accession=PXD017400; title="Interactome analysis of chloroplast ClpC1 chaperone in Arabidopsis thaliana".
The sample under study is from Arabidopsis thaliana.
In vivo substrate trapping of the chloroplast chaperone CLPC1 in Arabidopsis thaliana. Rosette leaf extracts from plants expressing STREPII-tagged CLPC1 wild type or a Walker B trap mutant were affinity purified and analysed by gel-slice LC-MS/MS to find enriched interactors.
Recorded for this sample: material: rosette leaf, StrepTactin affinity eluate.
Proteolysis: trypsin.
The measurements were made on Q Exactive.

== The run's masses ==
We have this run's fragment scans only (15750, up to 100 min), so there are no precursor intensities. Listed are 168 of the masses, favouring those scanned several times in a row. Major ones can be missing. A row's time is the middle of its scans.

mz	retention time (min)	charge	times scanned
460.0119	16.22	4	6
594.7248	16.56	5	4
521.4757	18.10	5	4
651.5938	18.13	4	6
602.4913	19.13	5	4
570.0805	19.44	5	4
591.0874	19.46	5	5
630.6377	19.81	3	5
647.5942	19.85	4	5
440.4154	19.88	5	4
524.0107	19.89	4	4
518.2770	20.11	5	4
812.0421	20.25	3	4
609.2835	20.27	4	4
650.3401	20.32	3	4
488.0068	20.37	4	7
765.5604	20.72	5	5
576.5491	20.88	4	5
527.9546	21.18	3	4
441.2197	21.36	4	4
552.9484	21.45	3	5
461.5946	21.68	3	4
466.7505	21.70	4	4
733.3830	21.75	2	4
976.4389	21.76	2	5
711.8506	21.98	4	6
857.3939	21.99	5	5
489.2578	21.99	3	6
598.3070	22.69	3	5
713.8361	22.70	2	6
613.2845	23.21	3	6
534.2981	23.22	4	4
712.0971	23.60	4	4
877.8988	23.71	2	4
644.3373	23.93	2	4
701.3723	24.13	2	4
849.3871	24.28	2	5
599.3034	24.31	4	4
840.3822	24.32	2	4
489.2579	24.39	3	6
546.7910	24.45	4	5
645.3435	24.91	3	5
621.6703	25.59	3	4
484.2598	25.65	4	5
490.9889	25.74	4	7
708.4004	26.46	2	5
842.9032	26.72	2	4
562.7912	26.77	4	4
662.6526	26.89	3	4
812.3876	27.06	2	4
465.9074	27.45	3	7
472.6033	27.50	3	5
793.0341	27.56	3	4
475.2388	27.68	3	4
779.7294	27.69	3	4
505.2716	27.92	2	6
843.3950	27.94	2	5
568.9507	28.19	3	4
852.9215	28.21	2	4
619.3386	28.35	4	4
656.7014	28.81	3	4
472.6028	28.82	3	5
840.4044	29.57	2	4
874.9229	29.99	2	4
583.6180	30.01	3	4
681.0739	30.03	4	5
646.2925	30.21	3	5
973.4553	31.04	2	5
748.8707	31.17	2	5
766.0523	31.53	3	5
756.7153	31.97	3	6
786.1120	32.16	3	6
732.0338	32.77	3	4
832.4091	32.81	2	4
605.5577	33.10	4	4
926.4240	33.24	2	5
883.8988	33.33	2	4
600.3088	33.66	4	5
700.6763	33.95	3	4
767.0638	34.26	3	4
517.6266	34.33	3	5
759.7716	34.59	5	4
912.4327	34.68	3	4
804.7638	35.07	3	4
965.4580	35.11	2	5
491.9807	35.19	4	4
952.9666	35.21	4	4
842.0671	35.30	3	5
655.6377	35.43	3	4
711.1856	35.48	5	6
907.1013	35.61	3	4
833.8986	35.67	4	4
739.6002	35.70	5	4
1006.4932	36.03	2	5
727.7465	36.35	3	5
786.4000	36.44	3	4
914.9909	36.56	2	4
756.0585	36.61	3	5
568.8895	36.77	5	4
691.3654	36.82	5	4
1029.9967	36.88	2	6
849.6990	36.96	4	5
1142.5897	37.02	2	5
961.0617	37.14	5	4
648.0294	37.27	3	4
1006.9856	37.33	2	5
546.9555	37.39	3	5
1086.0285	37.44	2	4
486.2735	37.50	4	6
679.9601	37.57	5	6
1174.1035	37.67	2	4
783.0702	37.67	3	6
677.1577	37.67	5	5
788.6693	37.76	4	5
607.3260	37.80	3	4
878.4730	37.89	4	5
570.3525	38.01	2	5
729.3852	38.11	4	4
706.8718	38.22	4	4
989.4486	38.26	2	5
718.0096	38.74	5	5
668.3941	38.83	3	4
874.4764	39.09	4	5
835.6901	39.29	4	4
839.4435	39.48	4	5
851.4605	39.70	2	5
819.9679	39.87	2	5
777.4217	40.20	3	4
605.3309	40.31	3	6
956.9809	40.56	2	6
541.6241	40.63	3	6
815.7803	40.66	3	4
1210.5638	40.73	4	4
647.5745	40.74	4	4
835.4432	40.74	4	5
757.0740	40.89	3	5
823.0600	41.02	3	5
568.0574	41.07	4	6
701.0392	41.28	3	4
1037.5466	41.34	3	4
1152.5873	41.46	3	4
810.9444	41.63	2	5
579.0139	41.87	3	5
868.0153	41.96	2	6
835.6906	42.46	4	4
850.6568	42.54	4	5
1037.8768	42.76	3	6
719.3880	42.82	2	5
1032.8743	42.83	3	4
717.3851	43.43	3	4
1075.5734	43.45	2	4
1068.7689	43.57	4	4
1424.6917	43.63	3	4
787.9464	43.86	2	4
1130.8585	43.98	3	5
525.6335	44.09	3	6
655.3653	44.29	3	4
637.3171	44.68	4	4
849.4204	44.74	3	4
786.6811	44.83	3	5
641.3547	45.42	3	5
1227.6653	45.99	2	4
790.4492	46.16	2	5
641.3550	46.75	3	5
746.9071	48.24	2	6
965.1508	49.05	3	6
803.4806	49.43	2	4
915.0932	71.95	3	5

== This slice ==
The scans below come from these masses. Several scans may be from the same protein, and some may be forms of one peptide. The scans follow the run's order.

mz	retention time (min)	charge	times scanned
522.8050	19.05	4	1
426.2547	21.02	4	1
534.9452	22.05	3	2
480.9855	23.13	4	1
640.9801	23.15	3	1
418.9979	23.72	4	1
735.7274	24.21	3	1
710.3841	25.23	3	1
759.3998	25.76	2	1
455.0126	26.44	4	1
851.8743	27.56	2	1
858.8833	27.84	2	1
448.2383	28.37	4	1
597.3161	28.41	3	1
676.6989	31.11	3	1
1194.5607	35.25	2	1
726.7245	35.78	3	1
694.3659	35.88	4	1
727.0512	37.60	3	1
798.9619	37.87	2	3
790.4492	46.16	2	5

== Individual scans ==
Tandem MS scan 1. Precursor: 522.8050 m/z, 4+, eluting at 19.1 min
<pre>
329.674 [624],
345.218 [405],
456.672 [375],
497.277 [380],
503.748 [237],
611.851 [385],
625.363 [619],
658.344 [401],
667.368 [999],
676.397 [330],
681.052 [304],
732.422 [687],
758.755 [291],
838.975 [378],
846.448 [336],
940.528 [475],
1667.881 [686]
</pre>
Hits:
#1 KPSVNVIQGPKPGKPTDLGR (90%)
Source protein: Clathrin light chain 1 (At2g20760, Q9SKU1)
Matched peaks: 345.218 y3+ | 658.344 y6+ | 329.674 y6++ | 940.528 y9+ | 611.851 y12++ | 732.422 y14++ | 838.975 y16++ | 625.363 b6+ | 667.368 y13-NH3++

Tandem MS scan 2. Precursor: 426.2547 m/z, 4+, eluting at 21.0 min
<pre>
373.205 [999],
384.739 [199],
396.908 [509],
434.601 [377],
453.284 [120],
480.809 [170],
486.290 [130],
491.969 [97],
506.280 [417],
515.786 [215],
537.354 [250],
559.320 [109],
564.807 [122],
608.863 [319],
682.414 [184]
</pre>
Hits:
#1 DLK(cam)EHVIKPVIPEK (10%)
#2 DLKEHVIK(cam)PVIPEK (10%)
#3 DLKE(cam)HVIKPVIPEK (5%)
#4 anything else (75%)
These differ only in where the modification sits.
Source protein: S-adenosylmethionine synthase 4 (METK4, Q9LUT2) (or a close relative), if the peptide is right
Matched peaks (first sequence): 373.205 y3+ | 486.290 y4+ | 682.414 y6+ | 491.969 y12+++ | 559.320 b9++ | 608.863 b10++

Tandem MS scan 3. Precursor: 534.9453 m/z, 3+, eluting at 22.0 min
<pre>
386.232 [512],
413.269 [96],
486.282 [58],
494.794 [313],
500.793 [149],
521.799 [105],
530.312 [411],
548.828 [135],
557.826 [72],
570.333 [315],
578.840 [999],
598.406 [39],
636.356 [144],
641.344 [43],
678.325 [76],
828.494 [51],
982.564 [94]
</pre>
Hits:
#1 (pyro)-QGYDPAYGARPLRR (90%)
Source protein: Chaperone protein ClpD, chloroplastic (CLPD, P42762)
Matched peaks: 413.269 y7++ | 494.794 y8++ | 530.312 y9++ | 578.840 y10++ | 636.356 y11++ | 486.282 y8-NH3++ | 521.799 y9-NH3++ | 570.333 y10-NH3++

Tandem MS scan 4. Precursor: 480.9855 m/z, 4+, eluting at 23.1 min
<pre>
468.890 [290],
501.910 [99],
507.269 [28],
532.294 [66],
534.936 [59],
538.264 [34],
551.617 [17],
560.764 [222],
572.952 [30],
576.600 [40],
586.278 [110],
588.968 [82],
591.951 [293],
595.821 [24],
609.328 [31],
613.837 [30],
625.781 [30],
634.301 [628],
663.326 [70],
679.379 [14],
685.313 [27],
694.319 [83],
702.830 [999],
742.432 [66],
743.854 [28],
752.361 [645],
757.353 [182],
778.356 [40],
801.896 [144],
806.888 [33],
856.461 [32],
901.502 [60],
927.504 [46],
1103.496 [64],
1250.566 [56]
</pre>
Hits:
#1 FGNVVHFGERDC(cam)SIQR (99%)
Source protein: Biotin carboxylase, chloroplastic (CAC2, O04983)
Matched peaks: 663.326 y5+ | 778.356 y6+ | 560.764 y9++ | 634.301 y10++ | 702.830 y11++ | 468.890 y11+++ | 752.361 y12++ | 501.910 y12+++ | 801.896 y13++ | 534.936 y13+++ | 572.952 y14+++ | 591.951 y15+++ | 1103.496 y9-NH3+ | 1250.566 y10-NH3+ | 625.781 y10-NH3++ | 694.319 y11-NH3++ | 743.854 y12-NH3++

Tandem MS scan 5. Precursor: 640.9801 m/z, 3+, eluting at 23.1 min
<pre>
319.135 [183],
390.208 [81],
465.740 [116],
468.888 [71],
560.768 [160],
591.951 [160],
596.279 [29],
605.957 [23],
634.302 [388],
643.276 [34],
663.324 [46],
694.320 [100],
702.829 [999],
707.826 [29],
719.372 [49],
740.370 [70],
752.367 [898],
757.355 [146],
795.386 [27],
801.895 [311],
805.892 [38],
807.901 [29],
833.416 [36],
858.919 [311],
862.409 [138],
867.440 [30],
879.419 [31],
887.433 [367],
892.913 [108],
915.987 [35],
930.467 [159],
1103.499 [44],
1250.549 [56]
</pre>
The same neutral mass as scan 4, in a different charge state and at about the same time. Shared peaks include that scan's y5+, y9++, y10++, y11++, y12++ and y13++.
Hits:
#1 FGNVVHFGERDC(cam)SIQR (99%)
Source protein: Biotin carboxylase, chloroplastic (CAC2, O04983)
Matched peaks: 663.324 y5+ | 560.768 y9++ | 634.302 y10++ | 702.829 y11++ | 752.367 y12++ | 801.895 y13++ | 858.919 y14++ | 887.433 y15++ | 319.135 b3+ | 1103.499 y9-NH3+ | 1250.549 y10-NH3+ | 694.320 y11-NH3++

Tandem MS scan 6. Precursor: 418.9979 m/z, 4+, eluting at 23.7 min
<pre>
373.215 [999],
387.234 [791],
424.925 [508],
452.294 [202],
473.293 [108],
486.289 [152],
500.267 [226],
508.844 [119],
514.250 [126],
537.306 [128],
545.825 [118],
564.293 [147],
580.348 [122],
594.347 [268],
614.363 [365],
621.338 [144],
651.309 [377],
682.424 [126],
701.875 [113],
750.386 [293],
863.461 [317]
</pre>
Hits:
#1 (fo)-DLKEHVIKPVIPEK (85%)
#2 anything else (15%)
Source protein: S-adenosylmethionine synthase 4 (METK4, Q9LUT2) (or a close relative)
Matched peaks: 373.215 y3+ | 486.289 y4+ | 682.424 y6+ | 514.250 b4+ | 651.309 b5+ | 750.386 b6+ | 863.461 b7+ | 594.347 b10++

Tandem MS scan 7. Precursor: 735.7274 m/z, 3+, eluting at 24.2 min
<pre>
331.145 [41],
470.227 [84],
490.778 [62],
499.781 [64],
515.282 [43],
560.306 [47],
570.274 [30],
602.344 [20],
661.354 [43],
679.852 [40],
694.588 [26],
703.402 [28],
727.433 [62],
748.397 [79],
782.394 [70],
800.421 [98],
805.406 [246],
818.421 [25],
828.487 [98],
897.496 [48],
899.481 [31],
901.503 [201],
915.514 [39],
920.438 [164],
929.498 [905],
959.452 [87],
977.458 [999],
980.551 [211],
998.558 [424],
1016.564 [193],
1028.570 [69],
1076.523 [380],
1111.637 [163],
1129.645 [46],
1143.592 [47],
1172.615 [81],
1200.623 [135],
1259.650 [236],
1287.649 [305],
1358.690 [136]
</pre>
Hits:
#1 VVLTK(cam)ETSTIVGDGSTQDAVK (30%)
#2 (cam)-VVLTKETSTIVGDGSTQDAVK (30%)
#3 VVLTKE(cam)TSTIVGDGSTQDAVK (10%)
#4 anything else (30%)
These differ only in where the modification sits.
Source protein: Chaperonin 60 subunit beta 1, chloroplastic (CPN60B1, P21240), if the peptide is right
Matched peaks (first sequence): 560.306 y5+ | 661.354 y6+ | 748.397 y7+ | 805.406 y8+ | 920.438 y9+ | 977.458 y10+ | 1076.523 y11+ | 727.433 b6+ | 828.487 b7+ | 915.514 b8+ | 1016.564 b9+ | 1129.645 b10+ | 959.452 y10-H2O+ | 897.496 b8-H2O+ | 998.558 b9-H2O+ | 499.781 b9-H2O++ | 1111.637 b10-H2O+

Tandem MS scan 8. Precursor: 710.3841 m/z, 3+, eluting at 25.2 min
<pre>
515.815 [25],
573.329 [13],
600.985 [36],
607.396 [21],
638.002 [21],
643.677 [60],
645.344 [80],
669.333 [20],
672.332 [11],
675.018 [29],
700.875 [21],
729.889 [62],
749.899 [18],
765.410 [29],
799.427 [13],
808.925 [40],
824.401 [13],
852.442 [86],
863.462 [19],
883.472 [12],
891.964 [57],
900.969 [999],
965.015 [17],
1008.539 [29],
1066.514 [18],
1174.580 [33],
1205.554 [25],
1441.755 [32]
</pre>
Hits:
#1 ISKPSSAPSEDRIFASPLAR (90%)
Source protein: Dihydrolipoyllysine-residue acetyltransferase component 2 of pyruvate dehydrogenase complex, mitochondrial (At3g13930, Q8RWN9)
Matched peaks: 515.815 y9++ | 573.329 y10++ | 729.889 y13++ | 765.410 y14++ | 808.925 y15++ | 852.442 y16++ | 900.969 y17++ | 600.985 y17+++ | 965.015 y18++ | 643.677 y18+++ | 1008.539 y19++ | 1441.755 y13-NH3+ | 891.964 y17-H2O++

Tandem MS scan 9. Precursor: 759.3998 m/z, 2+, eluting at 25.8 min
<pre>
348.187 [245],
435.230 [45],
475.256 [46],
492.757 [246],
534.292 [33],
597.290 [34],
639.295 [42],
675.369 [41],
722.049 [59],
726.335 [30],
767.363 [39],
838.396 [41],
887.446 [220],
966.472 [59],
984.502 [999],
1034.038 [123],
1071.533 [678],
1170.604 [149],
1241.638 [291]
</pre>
Hits:
#1 YLAVSPPDTVEQAK (99%)
Source protein: SNF1-related protein kinase catalytic subunit alpha KIN11 (KIN11, P92958)
Matched peaks: 475.256 y4+ | 675.369 y6+ | 887.446 y8+ | 984.502 y9+ | 492.757 y9++ | 1071.533 y10+ | 1170.604 y11+ | 1241.638 y12+ | 348.187 b3+ | 534.292 b5+ | 639.295 internal-PPDTVE

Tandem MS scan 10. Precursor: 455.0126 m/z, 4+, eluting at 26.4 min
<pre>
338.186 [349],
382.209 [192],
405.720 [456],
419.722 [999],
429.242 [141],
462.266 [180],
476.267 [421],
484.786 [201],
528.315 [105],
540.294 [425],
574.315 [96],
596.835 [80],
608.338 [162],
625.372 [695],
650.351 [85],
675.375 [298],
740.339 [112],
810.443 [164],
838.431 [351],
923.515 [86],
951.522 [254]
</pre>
Hits:
#1 HRLGPNYLQLPVNAPK (90%)
Source protein: Catalase-3 (CAT3, Q42547) (or a close relative)
Matched peaks: 429.242 y4+ | 528.315 y5+ | 625.372 y6+ | 675.375 b6+ | 338.186 b6++ | 838.431 b7+ | 419.722 b7++ | 951.522 b8+ | 476.267 b8++ | 540.294 b9++ | 596.835 b10++ | 608.338 y6-NH3+ | 810.443 a7+ | 382.209 internal-LGPN

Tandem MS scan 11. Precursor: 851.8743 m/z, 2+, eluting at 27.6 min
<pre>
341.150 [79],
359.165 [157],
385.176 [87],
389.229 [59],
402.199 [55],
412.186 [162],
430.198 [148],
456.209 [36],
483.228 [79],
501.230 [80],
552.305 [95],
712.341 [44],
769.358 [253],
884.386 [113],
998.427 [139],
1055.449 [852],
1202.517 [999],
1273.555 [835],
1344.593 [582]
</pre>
Hits:
#1 SEAAAAFGNDGC(cam)YLEK (99%)
Source protein: Biotin carboxylase, chloroplastic (CAC2, O04983)
Matched peaks: 552.305 y4+ | 712.341 y5+ | 769.358 y6+ | 884.386 y7+ | 998.427 y8+ | 1055.449 y9+ | 1202.517 y10+ | 1273.555 y11+ | 1344.593 y12+ | 430.198 b5+ | 501.230 b6+ | 341.150 b4-H2O+ | 412.186 b5-H2O+ | 402.199 a5+

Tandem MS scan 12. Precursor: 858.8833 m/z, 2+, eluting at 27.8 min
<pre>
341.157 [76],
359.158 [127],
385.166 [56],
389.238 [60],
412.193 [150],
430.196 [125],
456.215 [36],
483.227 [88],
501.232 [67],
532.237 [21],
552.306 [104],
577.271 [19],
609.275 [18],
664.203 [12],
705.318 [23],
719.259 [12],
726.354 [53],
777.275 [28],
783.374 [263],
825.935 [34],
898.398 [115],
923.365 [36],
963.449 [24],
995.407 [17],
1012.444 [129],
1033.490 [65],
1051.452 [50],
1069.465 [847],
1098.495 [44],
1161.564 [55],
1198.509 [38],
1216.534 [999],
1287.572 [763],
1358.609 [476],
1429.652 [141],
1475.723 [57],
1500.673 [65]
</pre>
Compared with scan 11, the neutral mass is about 14.02 Da heavier. The peaks in common include scan 11's b5+, b6+ and y4+. Shifted by that mass: that scan's y5+ to 726.354, y6+ to 783.374, y7+ to 898.398, y8+ to 1012.444, y9+ to 1069.465.
Hits:
#1 SEAAAAFGNDGC(pam)YLEK (90%)
Source protein: Biotin carboxylase, chloroplastic (CAC2, O04983)
Matched peaks: 389.238 y3+ | 552.306 y4+ | 726.354 y5+ | 783.374 y6+ | 898.398 y7+ | 1012.444 y8+ | 1069.465 y9+ | 1216.534 y10+ | 1287.572 y11+ | 1358.609 y12+ | 1429.652 y13+ | 1500.673 y14+ | 359.158 b4+ | 430.196 b5+ | 501.232 b6+ | 705.318 b8+ | 995.407 y8-NH3+ | 1051.452 y9-H2O+ | 1198.509 y10-H2O+ | 483.227 b6-H2O+

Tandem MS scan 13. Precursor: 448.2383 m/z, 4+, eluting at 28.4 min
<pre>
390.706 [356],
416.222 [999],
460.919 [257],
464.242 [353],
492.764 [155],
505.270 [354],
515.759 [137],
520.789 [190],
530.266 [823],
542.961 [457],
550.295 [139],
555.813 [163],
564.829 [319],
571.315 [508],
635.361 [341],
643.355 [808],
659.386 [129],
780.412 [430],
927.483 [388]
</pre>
Hits:
#1 YLDEKTIFHLNPSGR (99%)
Source protein: S-adenosylmethionine synthase 4 (METK4, Q9LUT2) (or a close relative)
Matched peaks: 416.222 y4+ | 530.266 y5+ | 643.355 y6+ | 780.412 y7+ | 390.706 y7++ | 927.483 y8+ | 464.242 y8++ | 520.789 y9++ | 571.315 y10++ | 635.361 y11++ | 505.270 y13+++ | 542.961 y14+++

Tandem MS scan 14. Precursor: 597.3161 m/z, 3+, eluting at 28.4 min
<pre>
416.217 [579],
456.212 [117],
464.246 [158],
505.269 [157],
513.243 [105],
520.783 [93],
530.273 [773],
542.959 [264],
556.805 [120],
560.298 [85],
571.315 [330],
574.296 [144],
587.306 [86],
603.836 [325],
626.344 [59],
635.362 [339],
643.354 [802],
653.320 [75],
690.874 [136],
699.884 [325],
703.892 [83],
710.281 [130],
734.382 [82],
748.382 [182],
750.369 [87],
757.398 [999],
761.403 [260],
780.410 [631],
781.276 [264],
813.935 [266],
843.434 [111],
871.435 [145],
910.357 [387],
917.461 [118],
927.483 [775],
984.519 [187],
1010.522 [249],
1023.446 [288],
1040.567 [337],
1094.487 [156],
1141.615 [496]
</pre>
The same neutral mass as scan 13, at another charge and at about the same time. Recurring here: scan 13's y7+, y8+, y8++, y9++, y10++, y11++, y13+++ and y14+++.
Hits:
#1 YLDEKTIFHLNPSGR (99%)
Source protein: S-adenosylmethionine synthase 4 (METK4, Q9LUT2) (or a close relative)
Matched peaks: 530.273 y5+ | 643.354 y6+ | 780.410 y7+ | 927.483 y8+ | 464.246 y8++ | 1040.567 y9+ | 520.783 y9++ | 1141.615 y10+ | 571.315 y10++ | 635.362 y11++ | 699.884 y12++ | 757.398 y13++ | 505.269 y13+++ | 813.935 y14++ | 542.959 y14+++ | 750.369 b6+ | 1010.522 b8+ | 574.296 b9++ | 513.243 y5-NH3+ | 626.344 y11-H2O++ | 690.874 y12-H2O++ | 748.382 y13-H2O++

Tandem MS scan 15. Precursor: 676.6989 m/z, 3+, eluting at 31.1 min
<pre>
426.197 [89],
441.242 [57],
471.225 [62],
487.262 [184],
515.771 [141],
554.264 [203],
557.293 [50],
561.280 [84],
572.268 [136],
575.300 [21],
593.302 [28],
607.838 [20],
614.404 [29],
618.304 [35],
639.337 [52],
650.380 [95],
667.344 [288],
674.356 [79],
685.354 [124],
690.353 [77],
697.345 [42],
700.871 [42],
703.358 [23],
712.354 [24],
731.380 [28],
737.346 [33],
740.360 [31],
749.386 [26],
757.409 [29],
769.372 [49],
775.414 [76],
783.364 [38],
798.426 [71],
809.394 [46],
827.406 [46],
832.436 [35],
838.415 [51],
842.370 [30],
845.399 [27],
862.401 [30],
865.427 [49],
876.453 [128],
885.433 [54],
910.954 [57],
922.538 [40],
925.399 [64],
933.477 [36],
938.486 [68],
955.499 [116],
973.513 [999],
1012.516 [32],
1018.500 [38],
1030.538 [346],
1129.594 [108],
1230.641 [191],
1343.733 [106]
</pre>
Hits:
#1 (cam)-ALNDTIITGVPTTINYHK (70%)
#2 anything else (30%)
Source protein: Biotin carboxylase, chloroplastic (CAC2, O04983), if the peptide is right
Matched peaks: 561.280 y4+ | 674.356 y5+ | 775.414 y6+ | 876.453 y7+ | 973.513 y8+ | 487.262 y8++ | 1129.594 y10+ | 1230.641 y11+ | 1343.733 y12+ | 471.225 b4+ | 572.268 b5+ | 685.354 b6+ | 798.426 b7+ | 757.409 y6-H2O+ | 955.499 y8-H2O+ | 554.264 b5-H2O+ | 667.344 b6-H2O+ | 938.486 b9-H2O+

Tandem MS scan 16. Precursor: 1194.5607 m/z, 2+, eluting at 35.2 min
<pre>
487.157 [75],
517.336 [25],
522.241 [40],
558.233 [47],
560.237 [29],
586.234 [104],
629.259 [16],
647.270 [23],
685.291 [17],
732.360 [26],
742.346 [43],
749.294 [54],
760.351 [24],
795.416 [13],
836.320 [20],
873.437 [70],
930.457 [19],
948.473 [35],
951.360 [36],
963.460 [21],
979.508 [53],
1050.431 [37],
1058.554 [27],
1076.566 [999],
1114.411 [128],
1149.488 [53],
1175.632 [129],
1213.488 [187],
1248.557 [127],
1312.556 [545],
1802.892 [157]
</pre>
Hits:
#1 M(ox)DSHVYSDYVVPPSYDSLLGK (99%)
Source protein: Biotin carboxylase, chloroplastic (CAC2, O04983)
Matched peaks: 517.336 y5+ | 795.416 y7+ | 979.508 y9+ | 1076.566 y10+ | 1175.632 y11+ | 1802.892 y16+ | 487.157 b4+ | 586.234 b5+ | 749.294 b6+ | 836.320 b7+ | 951.360 b8+ | 1114.411 b9+ | 1213.488 b10+ | 1312.556 b11+ | 1058.554 y10-H2O+ | 685.291 b6-CH4SO+ | 1149.488 b10-CH4SO+ | 1248.557 b11-CH4SO+ | 558.233 a5+ | 560.237 internal-PPSYD | 647.270 internal-PPSYDS

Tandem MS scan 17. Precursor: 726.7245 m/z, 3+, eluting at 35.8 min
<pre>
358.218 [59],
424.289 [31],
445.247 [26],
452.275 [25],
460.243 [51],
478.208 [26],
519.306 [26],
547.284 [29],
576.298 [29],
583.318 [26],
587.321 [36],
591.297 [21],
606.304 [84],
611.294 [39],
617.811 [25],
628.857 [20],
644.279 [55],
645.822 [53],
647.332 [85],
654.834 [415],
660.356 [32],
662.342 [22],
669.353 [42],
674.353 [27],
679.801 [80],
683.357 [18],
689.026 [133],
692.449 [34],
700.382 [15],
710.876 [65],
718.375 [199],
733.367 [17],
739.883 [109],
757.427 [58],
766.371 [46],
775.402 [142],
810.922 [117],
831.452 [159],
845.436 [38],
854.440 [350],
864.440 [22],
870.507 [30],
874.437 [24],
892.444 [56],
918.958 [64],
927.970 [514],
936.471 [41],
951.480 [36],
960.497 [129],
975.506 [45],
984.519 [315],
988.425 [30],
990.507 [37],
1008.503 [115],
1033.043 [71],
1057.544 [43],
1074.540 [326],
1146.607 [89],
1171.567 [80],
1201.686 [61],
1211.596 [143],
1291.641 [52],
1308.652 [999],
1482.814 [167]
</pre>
Hits:
#1 IPLFSAAGLPHNEIAAQIC(cam)R (99%)
Source protein: V-type proton ATPase subunit B3 (VHA-B3, Q8W4E2) (or a close relative)
Matched peaks: 576.298 y4+ | 647.332 y5+ | 718.375 y6+ | 831.452 y7+ | 960.497 y8+ | 1074.540 y9+ | 1211.596 y10+ | 606.304 y10++ | 1308.652 y11+ | 654.834 y11++ | 739.883 y13++ | 775.402 y14++ | 810.922 y15++ | 854.440 y16++ | 927.970 y17++ | 984.519 y18++ | 1033.043 y19++ | 689.026 y19+++ | 757.427 b8+ | 870.507 b9+ | 674.353 b13++ | 1291.641 y11-NH3+ | 645.822 y11-H2O++ | 845.436 y16-H2O++ | 918.958 y17-H2O++ | 975.506 y18-H2O++ | 445.247 internal-PLFS | 478.208 internal-PHNE | 587.321 internal-PLFSAA

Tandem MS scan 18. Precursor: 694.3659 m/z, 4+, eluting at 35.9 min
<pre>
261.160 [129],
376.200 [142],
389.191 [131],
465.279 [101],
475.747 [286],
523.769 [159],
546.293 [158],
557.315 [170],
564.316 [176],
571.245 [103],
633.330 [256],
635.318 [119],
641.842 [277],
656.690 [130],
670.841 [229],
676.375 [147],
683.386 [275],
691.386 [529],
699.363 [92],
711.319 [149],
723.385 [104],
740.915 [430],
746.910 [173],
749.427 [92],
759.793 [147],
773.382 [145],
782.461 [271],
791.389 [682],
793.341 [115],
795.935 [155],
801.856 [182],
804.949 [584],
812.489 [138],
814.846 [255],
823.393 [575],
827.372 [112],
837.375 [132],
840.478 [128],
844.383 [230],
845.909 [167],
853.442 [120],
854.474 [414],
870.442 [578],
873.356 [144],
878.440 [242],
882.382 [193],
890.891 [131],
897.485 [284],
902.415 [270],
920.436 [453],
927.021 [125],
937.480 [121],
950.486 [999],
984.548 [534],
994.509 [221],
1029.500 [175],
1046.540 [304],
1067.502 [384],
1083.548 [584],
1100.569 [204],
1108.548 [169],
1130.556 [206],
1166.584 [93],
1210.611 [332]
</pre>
Hits:
#1 RGQVLEVDGEKAVVQVFEGTSGIDNK (99%)
Source protein: V-type proton ATPase subunit B3 (VHA-B3, Q8W4E2) (or a close relative)
Matched peaks: 261.160 y2+ | 546.293 y5+ | 633.330 y6+ | 791.389 y8+ | 920.436 y9+ | 1067.502 y10+ | 1166.584 y11+ | 1046.540 y20++ | 683.386 b6+ | 782.461 b7+ | 897.485 b8+ | 1083.548 b10+ | 641.842 b12++ | 691.386 b13++ | 740.915 b14++ | 804.949 b15++ | 854.474 b16++ | 773.382 y8-H2O+ | 902.415 y9-H2O+ | 937.480 b9-NH3+ | 795.935 b15-H2O++

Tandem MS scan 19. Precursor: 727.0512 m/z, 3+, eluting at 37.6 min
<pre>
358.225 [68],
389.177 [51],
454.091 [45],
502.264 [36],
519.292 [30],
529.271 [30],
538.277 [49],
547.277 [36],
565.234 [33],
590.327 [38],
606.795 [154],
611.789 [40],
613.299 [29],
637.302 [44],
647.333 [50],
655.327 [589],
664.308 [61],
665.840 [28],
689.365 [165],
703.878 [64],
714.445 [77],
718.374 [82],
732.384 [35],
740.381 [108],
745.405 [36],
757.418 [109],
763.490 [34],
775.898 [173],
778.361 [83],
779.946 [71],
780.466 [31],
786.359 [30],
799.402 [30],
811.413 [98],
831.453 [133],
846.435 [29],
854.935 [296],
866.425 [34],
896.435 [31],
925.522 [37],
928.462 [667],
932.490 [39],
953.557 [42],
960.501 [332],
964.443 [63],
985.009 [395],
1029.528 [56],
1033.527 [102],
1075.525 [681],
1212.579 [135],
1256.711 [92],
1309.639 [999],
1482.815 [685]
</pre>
Relative to scan 17, the neutral mass is about 0.98 Da heavier. The peaks in common include scan 17's b8+, y5+, y6+, y7+ and y8+. Moved by the same mass, divided by the ion's charge: scan 17's y9+ to 1075.525, y10+ to 1212.579, y10++ to 606.795, y11+ to 1309.639, y11++ to 655.327.
Hits:
#1 IPLFSAAGLPHN(deam)EIAAQIC(cam)R (99%)
Source protein: V-type proton ATPase subunit B3 (VHA-B3, Q8W4E2) (or a close relative)
Matched peaks: 647.333 y5+ | 718.374 y6+ | 831.453 y7+ | 960.501 y8+ | 1075.525 y9+ | 538.277 y9++ | 1212.579 y10+ | 606.795 y10++ | 1309.639 y11+ | 655.327 y11++ | 740.381 y13++ | 775.898 y14++ | 811.413 y15++ | 854.935 y16++ | 928.462 y17++ | 985.009 y18++ | 1033.527 y19++ | 757.418 b8+ | 529.271 y9-H2O++ | 665.840 b13-H2O++

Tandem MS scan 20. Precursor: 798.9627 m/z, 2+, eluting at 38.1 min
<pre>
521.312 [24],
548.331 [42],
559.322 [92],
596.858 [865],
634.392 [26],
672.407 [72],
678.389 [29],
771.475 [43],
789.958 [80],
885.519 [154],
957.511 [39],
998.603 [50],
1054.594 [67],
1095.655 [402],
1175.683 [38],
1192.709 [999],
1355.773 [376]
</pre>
Hits:
#1 QIYPPINVLPSLSR (99%)
Source protein: V-type proton ATPase subunit B3 (VHA-B3, Q8W4E2) (or a close relative)
Matched peaks: 559.322 y5+ | 672.407 y6+ | 771.475 y7+ | 885.519 y8+ | 998.603 y9+ | 1095.655 y10+ | 548.331 y10++ | 1192.709 y11+ | 596.858 y11++ | 1355.773 y12+ | 678.389 y12++ | 1175.683 y11-NH3+ | 789.958 parent-H2O++ | 521.312 internal-PPINV | 634.392 internal-PPINVL

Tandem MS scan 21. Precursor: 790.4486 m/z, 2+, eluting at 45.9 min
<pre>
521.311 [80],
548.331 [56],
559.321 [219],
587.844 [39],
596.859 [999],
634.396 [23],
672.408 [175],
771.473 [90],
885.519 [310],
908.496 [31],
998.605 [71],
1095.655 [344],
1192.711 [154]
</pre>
Relative to scan 20, the neutral mass is about 17.03 Da lighter. Recurring here: scan 20's y6+, y7+, y8+, y9+, y10+, y10++, y11+ and y11++.
Hits:
#1 (pyro)-QIYPPINVLPSLSR (99%)
Source protein: V-type proton ATPase subunit B3 (VHA-B3, Q8W4E2) (or a close relative)
Matched peaks: 559.321 y5+ | 672.408 y6+ | 771.473 y7+ | 885.519 y8+ | 998.605 y9+ | 1095.655 y10+ | 548.331 y10++ | 1192.711 y11+ | 596.859 y11++ | 908.496 b8+ | 521.311 internal-PPINV | 634.396 internal-PPINVL

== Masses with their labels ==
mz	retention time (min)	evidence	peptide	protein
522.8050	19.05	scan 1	KPSVNVIQGPKPGKPTDLGR	At2g20760
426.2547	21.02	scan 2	DLK(cam)EHVIKPVIPEK (only a guess)	METK4 (or a close relative), if the peptide is right
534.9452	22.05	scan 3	(pyro)-QGYDPAYGARPLRR	CLPD
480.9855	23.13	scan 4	FGNVVHFGERDC(cam)SIQR	CAC2
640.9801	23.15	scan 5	FGNVVHFGERDC(cam)SIQR	CAC2
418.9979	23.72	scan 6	(fo)-DLKEHVIKPVIPEK	METK4 (or a close relative)
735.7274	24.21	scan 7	VVLTK(cam)ETSTIVGDGSTQDAVK (only a guess)	CPN60B1, if the peptide is right
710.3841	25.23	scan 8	ISKPSSAPSEDRIFASPLAR	At3g13930
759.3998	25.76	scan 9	YLAVSPPDTVEQAK	KIN11
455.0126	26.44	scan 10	HRLGPNYLQLPVNAPK	CAT3 (or a close relative)
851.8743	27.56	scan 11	SEAAAAFGNDGC(cam)YLEK	CAC2
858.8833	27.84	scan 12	SEAAAAFGNDGC(pam)YLEK	CAC2
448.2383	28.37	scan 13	YLDEKTIFHLNPSGR	METK4 (or a close relative)
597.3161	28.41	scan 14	YLDEKTIFHLNPSGR	METK4 (or a close relative)
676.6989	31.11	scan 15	(cam)-ALNDTIITGVPTTINYHK (uncertain)	CAC2, if the peptide is right
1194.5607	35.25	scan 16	M(ox)DSHVYSDYVVPPSYDSLLGK	CAC2
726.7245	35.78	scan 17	IPLFSAAGLPHNEIAAQIC(cam)R	VHA-B3 (or a close relative)
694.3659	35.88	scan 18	RGQVLEVDGEKAVVQVFEGTSGIDNK	VHA-B3 (or a close relative)
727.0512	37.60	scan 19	IPLFSAAGLPHN(deam)EIAAQIC(cam)R	VHA-B3 (or a close relative)
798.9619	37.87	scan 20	QIYPPINVLPSLSR	VHA-B3 (or a close relative)
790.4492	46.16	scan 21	(pyro)-QIYPPINVLPSLSR	VHA-B3 (or a close relative)

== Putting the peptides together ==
- Scans 4, 5, 11, 12 and 16: 3 peptides of Biotin carboxylase, chloroplastic (CAC2, O04983). These scans cover residues 258-273, 290-305 and 440-460 of its 537 residues. Scan 15 may belong here too.
- Scans 6, 13 and 14: 2 peptides of S-adenosylmethionine synthase 4 (METK4, Q9LUT2). These scans cover residues 209-237 of its 393 residues. Each could also come from a close relative. Scan 2 may belong here too.
- Scans 17, 18, 19, 20 and 21: 3 peptides of V-type proton ATPase subunit B3 (VHA-B3, Q8W4E2). These scans cover residues 55-80, 161-180 and 364-377 of its 487 residues. Each could also come from a close relative.